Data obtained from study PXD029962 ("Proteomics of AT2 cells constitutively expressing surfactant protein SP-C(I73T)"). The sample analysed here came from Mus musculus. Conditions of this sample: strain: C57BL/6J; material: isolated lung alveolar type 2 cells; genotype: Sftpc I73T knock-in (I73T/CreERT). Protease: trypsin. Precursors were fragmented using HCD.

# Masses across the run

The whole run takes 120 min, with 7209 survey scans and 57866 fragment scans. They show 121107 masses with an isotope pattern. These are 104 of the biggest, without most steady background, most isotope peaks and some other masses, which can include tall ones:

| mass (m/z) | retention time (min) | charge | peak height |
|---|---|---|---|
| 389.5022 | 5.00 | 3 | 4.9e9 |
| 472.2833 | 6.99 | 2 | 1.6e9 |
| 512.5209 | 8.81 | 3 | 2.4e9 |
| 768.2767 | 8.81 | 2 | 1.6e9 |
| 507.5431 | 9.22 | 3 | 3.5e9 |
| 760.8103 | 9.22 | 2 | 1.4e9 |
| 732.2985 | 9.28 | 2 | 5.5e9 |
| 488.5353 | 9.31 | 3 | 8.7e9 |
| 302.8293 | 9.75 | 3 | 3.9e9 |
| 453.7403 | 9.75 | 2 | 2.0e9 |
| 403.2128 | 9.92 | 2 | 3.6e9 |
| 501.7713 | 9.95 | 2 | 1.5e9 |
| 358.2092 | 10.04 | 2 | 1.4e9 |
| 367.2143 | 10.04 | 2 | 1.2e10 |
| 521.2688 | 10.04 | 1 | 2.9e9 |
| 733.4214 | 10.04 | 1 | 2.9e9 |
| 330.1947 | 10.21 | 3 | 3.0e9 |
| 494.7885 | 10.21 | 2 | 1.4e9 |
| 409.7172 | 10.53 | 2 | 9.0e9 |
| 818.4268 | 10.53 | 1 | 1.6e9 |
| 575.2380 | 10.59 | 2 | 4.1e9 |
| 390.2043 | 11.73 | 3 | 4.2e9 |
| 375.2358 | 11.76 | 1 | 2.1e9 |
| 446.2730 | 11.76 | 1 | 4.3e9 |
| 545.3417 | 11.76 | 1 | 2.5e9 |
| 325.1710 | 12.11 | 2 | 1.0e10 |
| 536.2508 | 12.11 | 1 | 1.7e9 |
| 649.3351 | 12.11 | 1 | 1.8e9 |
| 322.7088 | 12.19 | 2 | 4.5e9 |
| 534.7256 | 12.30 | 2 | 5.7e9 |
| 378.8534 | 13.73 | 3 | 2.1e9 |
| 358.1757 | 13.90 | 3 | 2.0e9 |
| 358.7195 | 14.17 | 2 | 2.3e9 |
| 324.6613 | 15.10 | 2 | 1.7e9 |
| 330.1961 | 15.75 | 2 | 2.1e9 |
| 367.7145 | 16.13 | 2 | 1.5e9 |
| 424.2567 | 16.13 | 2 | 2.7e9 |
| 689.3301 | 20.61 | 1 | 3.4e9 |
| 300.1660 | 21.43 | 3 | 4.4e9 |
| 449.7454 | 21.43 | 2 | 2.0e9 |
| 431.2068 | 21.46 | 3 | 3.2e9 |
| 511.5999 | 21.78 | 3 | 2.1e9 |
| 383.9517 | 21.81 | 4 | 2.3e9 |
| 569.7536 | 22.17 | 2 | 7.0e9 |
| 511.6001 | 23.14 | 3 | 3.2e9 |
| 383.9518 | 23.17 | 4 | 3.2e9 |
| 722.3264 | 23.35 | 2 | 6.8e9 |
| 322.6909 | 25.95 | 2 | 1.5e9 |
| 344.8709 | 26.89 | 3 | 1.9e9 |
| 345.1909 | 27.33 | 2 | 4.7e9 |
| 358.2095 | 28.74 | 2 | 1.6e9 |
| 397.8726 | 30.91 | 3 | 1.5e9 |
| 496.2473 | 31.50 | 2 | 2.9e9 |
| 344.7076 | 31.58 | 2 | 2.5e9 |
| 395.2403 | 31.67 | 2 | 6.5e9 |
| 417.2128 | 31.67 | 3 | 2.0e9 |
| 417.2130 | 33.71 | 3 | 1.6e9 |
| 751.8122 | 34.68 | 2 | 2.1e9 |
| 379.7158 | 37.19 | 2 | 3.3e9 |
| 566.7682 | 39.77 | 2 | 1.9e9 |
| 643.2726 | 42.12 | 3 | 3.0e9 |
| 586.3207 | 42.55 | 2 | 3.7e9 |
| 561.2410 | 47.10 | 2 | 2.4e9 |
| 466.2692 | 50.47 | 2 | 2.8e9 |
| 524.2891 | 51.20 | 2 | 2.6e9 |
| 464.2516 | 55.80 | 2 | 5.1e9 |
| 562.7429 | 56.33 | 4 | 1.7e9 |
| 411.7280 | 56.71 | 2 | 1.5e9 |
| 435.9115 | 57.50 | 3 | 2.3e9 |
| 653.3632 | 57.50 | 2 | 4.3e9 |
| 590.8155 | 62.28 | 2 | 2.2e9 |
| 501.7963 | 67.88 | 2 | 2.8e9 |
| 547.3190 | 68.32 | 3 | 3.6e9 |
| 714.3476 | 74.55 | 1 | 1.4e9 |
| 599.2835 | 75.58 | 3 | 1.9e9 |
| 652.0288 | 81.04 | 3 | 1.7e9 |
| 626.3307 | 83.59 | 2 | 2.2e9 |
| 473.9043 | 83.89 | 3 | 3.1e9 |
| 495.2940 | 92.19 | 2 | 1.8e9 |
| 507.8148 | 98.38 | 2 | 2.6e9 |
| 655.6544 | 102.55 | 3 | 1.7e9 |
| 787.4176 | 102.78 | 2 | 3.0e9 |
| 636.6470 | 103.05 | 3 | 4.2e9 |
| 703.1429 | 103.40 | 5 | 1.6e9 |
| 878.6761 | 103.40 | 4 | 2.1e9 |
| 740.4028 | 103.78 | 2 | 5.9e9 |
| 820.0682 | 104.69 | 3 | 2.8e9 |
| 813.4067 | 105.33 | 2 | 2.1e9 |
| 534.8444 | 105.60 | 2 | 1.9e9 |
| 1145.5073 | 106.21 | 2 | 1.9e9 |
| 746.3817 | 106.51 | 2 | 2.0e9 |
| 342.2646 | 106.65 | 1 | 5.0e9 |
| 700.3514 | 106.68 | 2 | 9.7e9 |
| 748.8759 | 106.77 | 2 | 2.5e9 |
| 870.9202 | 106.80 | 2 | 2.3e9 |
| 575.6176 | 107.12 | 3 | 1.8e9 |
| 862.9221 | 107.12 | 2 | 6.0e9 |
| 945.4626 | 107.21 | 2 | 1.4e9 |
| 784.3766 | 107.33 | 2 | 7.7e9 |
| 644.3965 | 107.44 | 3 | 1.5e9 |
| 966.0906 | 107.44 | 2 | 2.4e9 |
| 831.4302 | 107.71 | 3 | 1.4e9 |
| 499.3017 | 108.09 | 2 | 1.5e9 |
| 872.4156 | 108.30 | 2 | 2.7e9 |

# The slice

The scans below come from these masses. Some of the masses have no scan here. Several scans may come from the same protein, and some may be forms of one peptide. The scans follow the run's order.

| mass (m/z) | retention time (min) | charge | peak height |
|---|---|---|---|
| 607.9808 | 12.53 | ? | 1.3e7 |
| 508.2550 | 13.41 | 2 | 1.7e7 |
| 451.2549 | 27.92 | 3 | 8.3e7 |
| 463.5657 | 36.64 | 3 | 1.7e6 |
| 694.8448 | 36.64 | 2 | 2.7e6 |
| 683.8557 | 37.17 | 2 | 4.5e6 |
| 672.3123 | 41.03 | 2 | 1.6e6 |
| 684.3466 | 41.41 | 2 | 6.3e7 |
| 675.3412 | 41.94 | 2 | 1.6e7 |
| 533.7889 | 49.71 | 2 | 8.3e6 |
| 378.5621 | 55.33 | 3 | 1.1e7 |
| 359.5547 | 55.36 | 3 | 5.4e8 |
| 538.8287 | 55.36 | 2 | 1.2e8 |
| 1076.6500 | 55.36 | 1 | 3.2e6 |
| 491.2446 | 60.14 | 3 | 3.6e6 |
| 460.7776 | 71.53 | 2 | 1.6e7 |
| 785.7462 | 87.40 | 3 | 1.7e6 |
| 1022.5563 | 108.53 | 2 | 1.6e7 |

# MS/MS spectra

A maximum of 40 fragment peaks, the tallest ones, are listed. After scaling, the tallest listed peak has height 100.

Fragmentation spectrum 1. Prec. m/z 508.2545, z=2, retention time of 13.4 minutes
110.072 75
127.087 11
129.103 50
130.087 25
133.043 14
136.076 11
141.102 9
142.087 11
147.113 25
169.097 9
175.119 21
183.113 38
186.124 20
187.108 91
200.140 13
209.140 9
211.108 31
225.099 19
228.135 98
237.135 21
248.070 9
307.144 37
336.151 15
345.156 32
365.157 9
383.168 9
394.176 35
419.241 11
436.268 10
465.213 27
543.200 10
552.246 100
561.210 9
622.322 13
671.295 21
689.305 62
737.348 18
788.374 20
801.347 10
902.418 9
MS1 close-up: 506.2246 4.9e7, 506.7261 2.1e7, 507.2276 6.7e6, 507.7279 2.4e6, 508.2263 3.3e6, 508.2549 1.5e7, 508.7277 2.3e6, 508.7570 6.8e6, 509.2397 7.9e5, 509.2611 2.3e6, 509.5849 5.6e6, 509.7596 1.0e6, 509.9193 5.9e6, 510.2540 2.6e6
Top hit: LNVHSASC[Carbamidomethyl]K (confident, 99%)
From: Chitinase-like protein 4 (Chil4, Q91Z98)
Annotation:
| m/z | ion |
|---|---|
| 110.07 | H immonium |
| 129.10 | y1-H2O |
| 130.09 | y1-NH3 |
| 133.04 | C(cam) immonium |
| 147.11 | y1 |
| 200.14 | a2 |
| 209.14 | internal VH-CO |
| 211.11 | b2-NH3 |
| 225.10 | internal HS |
| 228.14 | b2 |
| 237.14 | internal VH |
| 248.07 | internal SC[Carbamidomethyl] |
| 307.14 | y2 |
| 336.15 | y6-H2O++ |
| 345.16 | y6++ |
| 383.17 | internal HSAS |
| 394.18 | y3 |
| 465.21 | y4 |
| 552.25 | y5 |
| 671.30 | y6-H2O |
| 689.31 | y6 |
| 788.37 | y7 |
| 902.42 | y8 |

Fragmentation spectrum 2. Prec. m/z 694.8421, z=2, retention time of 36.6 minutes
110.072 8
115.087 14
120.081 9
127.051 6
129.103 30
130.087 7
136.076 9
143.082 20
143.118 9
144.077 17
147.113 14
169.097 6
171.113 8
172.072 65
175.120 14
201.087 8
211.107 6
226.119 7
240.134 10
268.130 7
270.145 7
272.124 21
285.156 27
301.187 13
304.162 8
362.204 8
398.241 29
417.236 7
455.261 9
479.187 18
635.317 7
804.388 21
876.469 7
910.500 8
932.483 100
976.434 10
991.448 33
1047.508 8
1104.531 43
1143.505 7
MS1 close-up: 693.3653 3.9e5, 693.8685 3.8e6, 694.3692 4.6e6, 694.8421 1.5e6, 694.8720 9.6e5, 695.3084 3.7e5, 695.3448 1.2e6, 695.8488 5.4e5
Top hit: NGIGDPTVSAGPPGK plus a sodium ion in place of a proton (+21.982 Da), site not determined (probable, 90%)
From: Chitinase-like protein 4 (Chil4, Q91Z98)
Annotation:
| m/z | ion |
|---|---|
| 129.10 | y1-H2O |
| 130.09 | y1-NH3 |
| 143.12 | internal GI-CO |
| 144.08 | a2 |
| 147.11 | y1 |
| 171.11 | internal GI |
| 172.07 | b2 |
| 226.12 | internal AGP |
| 268.13 | b3-NH3 |
| 285.16 | b3 |
| 301.19 | y3 |
| 398.24 | y4 |
| 455.26 | y5 |
| 479.19 | b5 |
| 910.50 | y10 |
| 991.45 | b11 |
| 1047.51 | y11 |
| 1104.53 | y12 |

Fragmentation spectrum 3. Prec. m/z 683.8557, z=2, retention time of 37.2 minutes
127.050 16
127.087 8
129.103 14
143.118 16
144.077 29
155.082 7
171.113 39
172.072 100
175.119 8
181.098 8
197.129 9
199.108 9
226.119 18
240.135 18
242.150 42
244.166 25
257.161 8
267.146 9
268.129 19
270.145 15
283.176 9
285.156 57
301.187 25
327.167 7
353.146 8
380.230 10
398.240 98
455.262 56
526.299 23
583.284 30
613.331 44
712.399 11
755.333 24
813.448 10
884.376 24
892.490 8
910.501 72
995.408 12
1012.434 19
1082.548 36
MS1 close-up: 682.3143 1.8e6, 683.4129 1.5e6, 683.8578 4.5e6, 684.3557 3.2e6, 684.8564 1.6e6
Relative to scan 2, the neutral mass is about 21.97 Da lighter. Shared peaks include that scan's b2, b3, y3, y4, y5 and y10. Shifted by that mass: scan 2's y12 to 1082.55.
Top hit: NGIGDPTVSAGPPGK (confident, 99%)
From: Chitinase-like protein 4 (Chil4, Q91Z98)
Annotation:
| m/z | ion |
|---|---|
| 127.09 | internal GP-CO |
| 129.10 | y1-H2O |
| 143.12 | internal GI-CO |
| 144.08 | a2 |
| 155.08 | internal GP |
| 171.11 | internal GI |
| 172.07 | b2 |
| 181.10 | internal PT-H2O |
| 199.11 | internal PT |
| 226.12 | internal AGP |
| 257.16 | a3 |
| 267.15 | b3-H2O |
| 268.13 | b3-NH3 |
| 283.18 | y3-H2O |
| 285.16 | b3 |
| 301.19 | y3 |
| 380.23 | y4-H2O |
| 398.24 | y4 |
| 455.26 | y5 |
| 526.30 | y6 |
| 613.33 | y7 |
| 712.40 | y8 |
| 813.45 | y9 |
| 892.49 | y10-H2O |
| 910.50 | y10 |
| 1082.55 | y12 |

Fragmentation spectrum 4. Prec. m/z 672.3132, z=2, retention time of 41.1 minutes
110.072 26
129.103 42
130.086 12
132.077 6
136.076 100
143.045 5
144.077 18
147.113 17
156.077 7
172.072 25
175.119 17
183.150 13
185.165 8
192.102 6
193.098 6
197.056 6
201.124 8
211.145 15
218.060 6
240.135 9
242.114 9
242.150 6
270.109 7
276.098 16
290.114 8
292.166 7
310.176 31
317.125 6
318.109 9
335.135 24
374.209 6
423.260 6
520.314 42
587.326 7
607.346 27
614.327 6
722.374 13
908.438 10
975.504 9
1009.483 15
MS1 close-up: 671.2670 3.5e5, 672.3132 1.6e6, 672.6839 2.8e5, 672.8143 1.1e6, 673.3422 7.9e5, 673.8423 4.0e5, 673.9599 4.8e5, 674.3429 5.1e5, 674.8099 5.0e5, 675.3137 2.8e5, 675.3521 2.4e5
Top hit: NGYTGEN[Deamidated]SPLYK (confident, 99%)
From: Chitinase-like protein 4 (Chil4, Q91Z98)
Annotation:
| m/z | ion |
|---|---|
| 129.10 | y1-H2O |
| 130.09 | y1-NH3 |
| 136.08 | Y immonium |
| 144.08 | a2 |
| 147.11 | y1 |
| 172.07 | b2 |
| 183.15 | internal PL-CO |
| 211.15 | internal PL |
| 292.17 | y2-H2O |
| 310.18 | y2 |
| 317.13 | b3-H2O |
| 318.11 | b3-NH3 |
| 335.14 | b3 |
| 374.21 | internal PLY |
| 423.26 | y3 |
| 520.31 | y4 |
| 607.35 | y5 |
| 722.37 | y6 |
| 908.44 | y8 |
| 1009.48 | y9 |

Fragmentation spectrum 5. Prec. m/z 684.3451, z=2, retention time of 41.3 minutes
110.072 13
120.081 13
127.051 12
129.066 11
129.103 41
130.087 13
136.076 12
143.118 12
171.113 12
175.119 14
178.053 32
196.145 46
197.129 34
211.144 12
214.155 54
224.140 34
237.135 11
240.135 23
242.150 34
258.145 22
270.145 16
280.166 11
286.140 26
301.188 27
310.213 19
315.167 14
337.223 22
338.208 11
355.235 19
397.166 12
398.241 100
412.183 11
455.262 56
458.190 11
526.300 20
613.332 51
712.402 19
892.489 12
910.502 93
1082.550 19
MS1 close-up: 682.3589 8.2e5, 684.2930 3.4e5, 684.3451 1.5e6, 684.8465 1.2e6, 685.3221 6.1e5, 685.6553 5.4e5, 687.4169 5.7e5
Compared with scan 3, this peptide measures about 0.98 Da heavier. The peaks in common include that scan's y3, y4, y5, y6, y7, y8, y10 and y12. Shifted by that mass: that scan's b3 to 286.14.
Top hit: N[Deamidated]GIGDPTVSAGPPGK (confident, 98%)
From: Chitinase-like protein 4 (Chil4, Q91Z98)
Annotation:
| m/z | ion |
|---|---|
| 129.07 | internal AG |
| 129.10 | y1-H2O |
| 130.09 | y1-NH3 |
| 143.12 | internal GI-CO |
| 171.11 | internal GI |
| 258.15 | a3 |
| 286.14 | b3 |
| 301.19 | y3 |
| 315.17 | internal VSAG |
| 398.24 | y4 |
| 455.26 | y5 |
| 458.19 | b5 |
| 526.30 | y6 |
| 613.33 | y7 |
| 712.40 | y8 |
| 892.49 | y10-H2O |
| 910.50 | y10 |
| 1082.55 | y12 |

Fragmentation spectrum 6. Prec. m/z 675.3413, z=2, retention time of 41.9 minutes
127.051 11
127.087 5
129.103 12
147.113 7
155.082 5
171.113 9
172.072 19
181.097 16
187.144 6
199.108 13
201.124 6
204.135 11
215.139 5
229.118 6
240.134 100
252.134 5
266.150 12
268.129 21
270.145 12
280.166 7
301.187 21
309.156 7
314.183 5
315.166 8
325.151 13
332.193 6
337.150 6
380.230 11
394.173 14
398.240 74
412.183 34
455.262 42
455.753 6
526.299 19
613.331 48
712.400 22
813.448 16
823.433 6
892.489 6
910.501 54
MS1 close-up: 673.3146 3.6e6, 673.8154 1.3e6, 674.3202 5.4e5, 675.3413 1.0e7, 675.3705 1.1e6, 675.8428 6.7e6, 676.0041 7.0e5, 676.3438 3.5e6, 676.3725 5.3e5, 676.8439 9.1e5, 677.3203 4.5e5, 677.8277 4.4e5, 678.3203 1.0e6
Top hit: N[Ammonia-loss]GIGDPTVSAGPPGK (possible, 40%)
From: Chitinase-like protein 4 (Chil4, Q91Z98), if the peptide is right
Annotation:
| m/z | ion |
|---|---|
| 127.05 | a2 |
| 127.09 | internal GP-CO |
| 129.10 | y1-H2O |
| 147.11 | y1 |
| 155.08 | internal GP |
| 171.11 | internal GI |
| 181.10 | internal PT-H2O |
| 199.11 | internal PT |
| 201.12 | internal TV |
| 204.14 | y2 |
| 240.13 | a3 |
| 252.13 | internal GPP |
| 268.13 | b3 |
| 301.19 | y3 |
| 309.16 | internal GPPG |
| 315.17 | internal VSAG |
| 325.15 | b4 |
| 380.23 | y4-H2O |
| 398.24 | y4 |
| 455.26 | y5 |
| 455.75 | y10++ |
| 526.30 | y6 |
| 613.33 | y7 |
| 712.40 | y8 |
| 813.45 | y9 |
| 892.49 | y10-H2O |
| 910.50 | y10 |

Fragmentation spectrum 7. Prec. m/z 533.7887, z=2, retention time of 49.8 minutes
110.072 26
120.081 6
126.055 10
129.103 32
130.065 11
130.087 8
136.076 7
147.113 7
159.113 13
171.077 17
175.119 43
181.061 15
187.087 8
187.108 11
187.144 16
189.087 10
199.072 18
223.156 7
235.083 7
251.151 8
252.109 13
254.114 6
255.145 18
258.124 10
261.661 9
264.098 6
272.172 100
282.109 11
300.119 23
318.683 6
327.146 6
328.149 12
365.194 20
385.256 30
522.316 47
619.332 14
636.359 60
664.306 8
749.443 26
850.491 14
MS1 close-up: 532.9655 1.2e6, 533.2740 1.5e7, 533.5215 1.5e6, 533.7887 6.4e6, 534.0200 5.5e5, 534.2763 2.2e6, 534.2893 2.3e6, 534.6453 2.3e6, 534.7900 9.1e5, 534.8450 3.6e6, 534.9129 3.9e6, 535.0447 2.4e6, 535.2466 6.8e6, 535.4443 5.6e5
Top hit: ESTLNHIPR (confident, 99%)
From: Chitinase-like protein 4 (Chil4, Q91Z98)
Annotation:
| m/z | ion |
|---|---|
| 110.07 | H immonium |
| 175.12 | y1 |
| 189.09 | a2 |
| 199.07 | b2-H2O |
| 223.16 | internal HI-CO |
| 251.15 | internal HI |
| 252.11 | internal NH |
| 255.15 | y2-NH3 |
| 261.66 | y4++ |
| 272.17 | y2 |
| 300.12 | b3-H2O |
| 318.68 | y5++ |
| 365.19 | internal LNH |
| 385.26 | y3 |
| 522.32 | y4 |
| 619.33 | y5-NH3 |
| 636.36 | y5 |
| 664.31 | b6-H2O |
| 749.44 | y6 |
| 850.49 | y7 |

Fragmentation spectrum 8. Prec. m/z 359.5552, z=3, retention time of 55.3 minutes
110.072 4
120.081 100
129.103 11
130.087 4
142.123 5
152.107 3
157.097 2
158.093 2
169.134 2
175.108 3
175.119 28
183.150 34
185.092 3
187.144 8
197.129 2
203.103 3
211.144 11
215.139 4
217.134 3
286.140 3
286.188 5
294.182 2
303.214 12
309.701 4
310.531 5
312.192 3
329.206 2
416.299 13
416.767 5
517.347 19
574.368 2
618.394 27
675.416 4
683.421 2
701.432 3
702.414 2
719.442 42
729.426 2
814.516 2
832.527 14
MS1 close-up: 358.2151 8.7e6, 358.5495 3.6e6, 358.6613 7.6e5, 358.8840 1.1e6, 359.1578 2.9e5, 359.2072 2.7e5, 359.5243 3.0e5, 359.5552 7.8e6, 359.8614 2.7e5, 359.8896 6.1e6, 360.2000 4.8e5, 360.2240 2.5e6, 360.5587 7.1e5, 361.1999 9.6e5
Top hit: FPLTTTLKR (confident, 99%)
From: Chitinase-like protein 4 (Chil4, Q91Z98)
Annotation:
| m/z | ion |
|---|---|
| 120.08 | F immonium |
| 158.09 | y1-NH3 |
| 175.11 | internal TT-CO |
| 175.12 | y1 |
| 183.15 | internal PL-CO |
| 185.09 | internal TT-H2O |
| 187.14 | internal LT-CO |
| 197.13 | internal LT-H2O |
| 203.10 | internal TT |
| 211.14 | internal PL |
| 215.14 | internal LT |
| 217.13 | a2 |
| 286.19 | y2-NH3 |
| 294.18 | internal PLT-H2O |
| 303.21 | y2 |
| 309.70 | y5++ |
| 310.53 | y8+++ |
| 312.19 | internal PLT |
| 416.30 | y3 |
| 416.77 | y7++ |
| 517.35 | y4 |
| 618.39 | y5 |
| 701.43 | y6-H2O |
| 702.41 | y6-NH3 |
| 719.44 | y6 |
| 814.52 | y7-H2O |
| 832.53 | y7 |

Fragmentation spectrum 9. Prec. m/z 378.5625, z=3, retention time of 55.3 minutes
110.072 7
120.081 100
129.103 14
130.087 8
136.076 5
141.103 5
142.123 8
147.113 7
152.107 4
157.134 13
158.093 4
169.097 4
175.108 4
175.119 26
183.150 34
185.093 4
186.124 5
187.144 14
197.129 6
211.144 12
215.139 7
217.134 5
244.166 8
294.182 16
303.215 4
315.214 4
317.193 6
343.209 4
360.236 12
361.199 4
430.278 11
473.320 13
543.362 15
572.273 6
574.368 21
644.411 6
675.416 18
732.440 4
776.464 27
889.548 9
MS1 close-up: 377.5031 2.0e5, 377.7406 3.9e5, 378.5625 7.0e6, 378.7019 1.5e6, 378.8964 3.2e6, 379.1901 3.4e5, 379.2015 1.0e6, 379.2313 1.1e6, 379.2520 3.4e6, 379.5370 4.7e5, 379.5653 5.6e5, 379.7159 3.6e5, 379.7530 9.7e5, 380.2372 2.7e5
Against scan 8, the neutral mass is about 57.02 Da heavier. Shared peaks include that scan's y1. Moved by the same mass: scan 8's y2 to 360.24, y3 to 473.32, y4 to 574.37, y5 to 675.42, y6 to 776.46.
Top hit: FPLTTTLK[Carbamidomethyl]R (likely, 75%)
From: Chitinase-like protein 4 (Chil4, Q91Z98), if the peptide is right
Annotation:
| m/z | ion |
|---|---|
| 120.08 | F immonium |
| 158.09 | y1-NH3 |
| 175.12 | y1 |
| 183.15 | internal PL-CO |
| 187.14 | internal LT-CO |
| 197.13 | internal LT-H2O |
| 211.14 | internal PL |
| 215.14 | internal LT |
| 217.13 | a2 |
| 343.21 | y2-NH3 |
| 360.24 | y2 |
| 473.32 | y3 |
| 574.37 | y4 |
| 675.42 | y5 |
| 776.46 | y6 |
| 889.55 | y7 |

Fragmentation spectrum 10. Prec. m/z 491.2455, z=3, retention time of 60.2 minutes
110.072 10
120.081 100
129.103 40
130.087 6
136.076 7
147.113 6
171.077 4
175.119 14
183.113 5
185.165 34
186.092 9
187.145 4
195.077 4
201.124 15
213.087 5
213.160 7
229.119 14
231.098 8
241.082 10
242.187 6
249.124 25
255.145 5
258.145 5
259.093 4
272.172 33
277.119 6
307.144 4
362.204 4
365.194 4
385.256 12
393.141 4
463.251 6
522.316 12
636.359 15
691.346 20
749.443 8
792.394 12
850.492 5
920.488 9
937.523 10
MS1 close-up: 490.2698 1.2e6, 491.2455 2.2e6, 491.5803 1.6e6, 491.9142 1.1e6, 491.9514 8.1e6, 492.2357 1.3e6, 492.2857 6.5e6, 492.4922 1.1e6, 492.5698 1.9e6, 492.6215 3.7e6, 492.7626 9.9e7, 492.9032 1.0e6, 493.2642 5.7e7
Relative to scan 7, the neutral mass is about 405.15 Da heavier. Shared peaks include scan 7's y1, y2, y3, y4, y5, y6 and y7.
Top hit: FEEESTLNHIPR (confident, 99%)
From: Chitinase-like protein 4 (Chil4, Q91Z98)
Annotation:
| m/z | ion |
|---|---|
| 110.07 | H immonium |
| 120.08 | F immonium |
| 175.12 | y1 |
| 231.10 | internal EE-CO |
| 241.08 | internal EE-H2O |
| 249.12 | a2 |
| 255.15 | y2-NH3 |
| 259.09 | internal EE |
| 272.17 | y2 |
| 277.12 | b2 |
| 365.19 | internal LNH |
| 385.26 | y3 |
| 522.32 | y4 |
| 636.36 | y5 |
| 749.44 | y6 |
| 850.49 | y7 |
| 920.49 | y8-NH3 |
| 937.52 | y8 |

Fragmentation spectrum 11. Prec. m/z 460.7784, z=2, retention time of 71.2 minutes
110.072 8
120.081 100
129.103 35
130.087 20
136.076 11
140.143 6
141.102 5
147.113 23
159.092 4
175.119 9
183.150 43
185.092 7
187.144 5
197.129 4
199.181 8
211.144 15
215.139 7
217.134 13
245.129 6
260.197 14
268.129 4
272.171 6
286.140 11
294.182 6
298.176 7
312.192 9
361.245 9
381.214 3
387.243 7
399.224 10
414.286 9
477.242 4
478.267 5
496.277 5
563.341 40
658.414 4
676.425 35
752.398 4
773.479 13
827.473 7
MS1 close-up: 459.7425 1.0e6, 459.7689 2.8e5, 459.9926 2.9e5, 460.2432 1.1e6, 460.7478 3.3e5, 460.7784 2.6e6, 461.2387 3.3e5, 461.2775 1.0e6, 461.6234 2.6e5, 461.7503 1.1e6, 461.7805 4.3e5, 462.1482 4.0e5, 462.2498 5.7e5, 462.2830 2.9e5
Relative to scan 8, the neutral mass is about 156.10 Da lighter. Moved by the same mass: scan 8's y2 to 147.11 (y1 here), y3 to 260.20 (y2 here), y4 to 361.25 (y3 here), y6 to 563.34 (y5 here), y7 to 676.43 (y6 here).
Top hit: FPLTTTLK (confident, 99%)
From: Chitinase-like protein 4 (Chil4, Q91Z98)
Annotation:
| m/z | ion |
|---|---|
| 120.08 | F immonium |
| 129.10 | y1-H2O |
| 130.09 | y1-NH3 |
| 147.11 | y1 |
| 183.15 | internal PL-CO |
| 187.14 | internal LT-CO |
| 197.13 | internal LT-H2O |
| 211.14 | internal PL |
| 215.14 | internal LT |
| 217.13 | a2 |
| 245.13 | b2 |
| 260.20 | y2 |
| 294.18 | internal PLT-H2O |
| 312.19 | internal PLT |
| 361.25 | y3 |
| 387.24 | y7++ |
| 563.34 | y5 |
| 658.41 | y6-H2O |
| 676.43 | y6 |
| 773.48 | y7 |

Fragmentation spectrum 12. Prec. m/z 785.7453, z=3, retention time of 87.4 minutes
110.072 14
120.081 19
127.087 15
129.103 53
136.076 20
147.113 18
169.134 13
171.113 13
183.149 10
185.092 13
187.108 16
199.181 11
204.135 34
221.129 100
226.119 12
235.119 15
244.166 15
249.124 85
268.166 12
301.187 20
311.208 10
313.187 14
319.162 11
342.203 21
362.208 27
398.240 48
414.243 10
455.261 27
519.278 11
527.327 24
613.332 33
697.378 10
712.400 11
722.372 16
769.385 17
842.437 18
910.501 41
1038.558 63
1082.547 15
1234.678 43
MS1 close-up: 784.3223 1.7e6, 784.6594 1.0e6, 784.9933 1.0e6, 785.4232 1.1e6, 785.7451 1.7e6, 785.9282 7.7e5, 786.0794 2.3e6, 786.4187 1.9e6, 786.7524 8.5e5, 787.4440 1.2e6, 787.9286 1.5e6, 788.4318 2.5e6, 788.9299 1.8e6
Against scan 3, the neutral mass is about 988.52 Da heavier. The peaks in common include that scan's y3, y4, y5, y7, y8, y10 and y12.
Top hit: TFILSDPSKNGIGDPTVSAGPPGK (probable, 90%)
From: Chitinase-like protein 4 (Chil4, Q91Z98)
Annotation:
| m/z | ion |
|---|---|
| 120.08 | F immonium |
| 129.10 | y1-H2O |
| 147.11 | y1 |
| 171.11 | internal GI |
| 185.09 | internal PS |
| 187.11 | y2-NH3 |
| 204.14 | y2 |
| 221.13 | a2 |
| 226.12 | internal AGP |
| 249.12 | b2 |
| 301.19 | y3 |
| 313.19 | internal PSK |
| 362.21 | b3 |
| 398.24 | y4 |
| 455.26 | y5 |
| 613.33 | y7 |
| 712.40 | y8 |
| 910.50 | y10 |
| 1082.55 | y12 |

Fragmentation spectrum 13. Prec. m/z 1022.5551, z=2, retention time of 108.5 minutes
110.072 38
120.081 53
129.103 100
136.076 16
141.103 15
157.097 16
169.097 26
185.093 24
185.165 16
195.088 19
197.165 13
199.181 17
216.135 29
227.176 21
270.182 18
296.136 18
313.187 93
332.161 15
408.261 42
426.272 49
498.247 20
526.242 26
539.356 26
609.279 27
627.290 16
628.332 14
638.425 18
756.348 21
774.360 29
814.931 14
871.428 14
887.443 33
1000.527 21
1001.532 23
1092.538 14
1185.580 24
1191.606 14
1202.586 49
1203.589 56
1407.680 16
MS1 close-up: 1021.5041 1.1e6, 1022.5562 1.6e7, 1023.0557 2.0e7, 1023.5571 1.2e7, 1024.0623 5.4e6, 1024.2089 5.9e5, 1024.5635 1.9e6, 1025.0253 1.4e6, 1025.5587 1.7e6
Top hit: unknown

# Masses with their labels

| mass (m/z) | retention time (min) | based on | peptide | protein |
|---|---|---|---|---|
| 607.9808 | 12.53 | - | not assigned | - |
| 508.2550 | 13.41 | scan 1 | LNVHSASC[Carbamidomethyl]K | Chil4 |
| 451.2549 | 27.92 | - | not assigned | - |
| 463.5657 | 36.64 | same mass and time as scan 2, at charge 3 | NGIGDPTVSAGPPGK, carrying a sodium ion in place of a proton (+21.982 Da) at an undetermined site | Chil4 |
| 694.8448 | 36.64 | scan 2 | NGIGDPTVSAGPPGK + a sodium ion in place of a proton (+21.982 Da) (site open) | Chil4 |
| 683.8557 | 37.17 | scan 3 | NGIGDPTVSAGPPGK | Chil4 |
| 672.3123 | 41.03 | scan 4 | NGYTGEN[Deamidated]SPLYK | Chil4 |
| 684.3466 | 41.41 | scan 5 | N[Deamidated]GIGDPTVSAGPPGK | Chil4 |
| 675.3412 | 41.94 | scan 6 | N[Ammonia-loss]GIGDPTVSAGPPGK (only a guess) | Chil4, if the peptide is right |
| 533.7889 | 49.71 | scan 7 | ESTLNHIPR | Chil4 |
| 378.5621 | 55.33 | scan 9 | FPLTTTLK[Carbamidomethyl]R (uncertain) | Chil4, if the peptide is right |
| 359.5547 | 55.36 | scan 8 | FPLTTTLKR | Chil4 |
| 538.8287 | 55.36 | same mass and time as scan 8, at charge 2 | FPLTTTLKR | Chil4 |
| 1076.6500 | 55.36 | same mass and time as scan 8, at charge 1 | FPLTTTLKR | Chil4 |
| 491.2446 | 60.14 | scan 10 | FEEESTLNHIPR | Chil4 |
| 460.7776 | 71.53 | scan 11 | FPLTTTLK | Chil4 |
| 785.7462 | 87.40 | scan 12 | TFILSDPSKNGIGDPTVSAGPPGK | Chil4 |
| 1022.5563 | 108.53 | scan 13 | not assigned | - |

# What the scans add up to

- Scans 1, 2, 3, 4, 5, 7, 8, 10, 11 and 12: 8 peptides of Chitinase-like protein 4 (Chil4, Q91Z98). These scans cover residues 166-177, 219-230, 270-293, 377-385 and 387-395 of its 402 residues. Scans 6 and 9 may belong here too.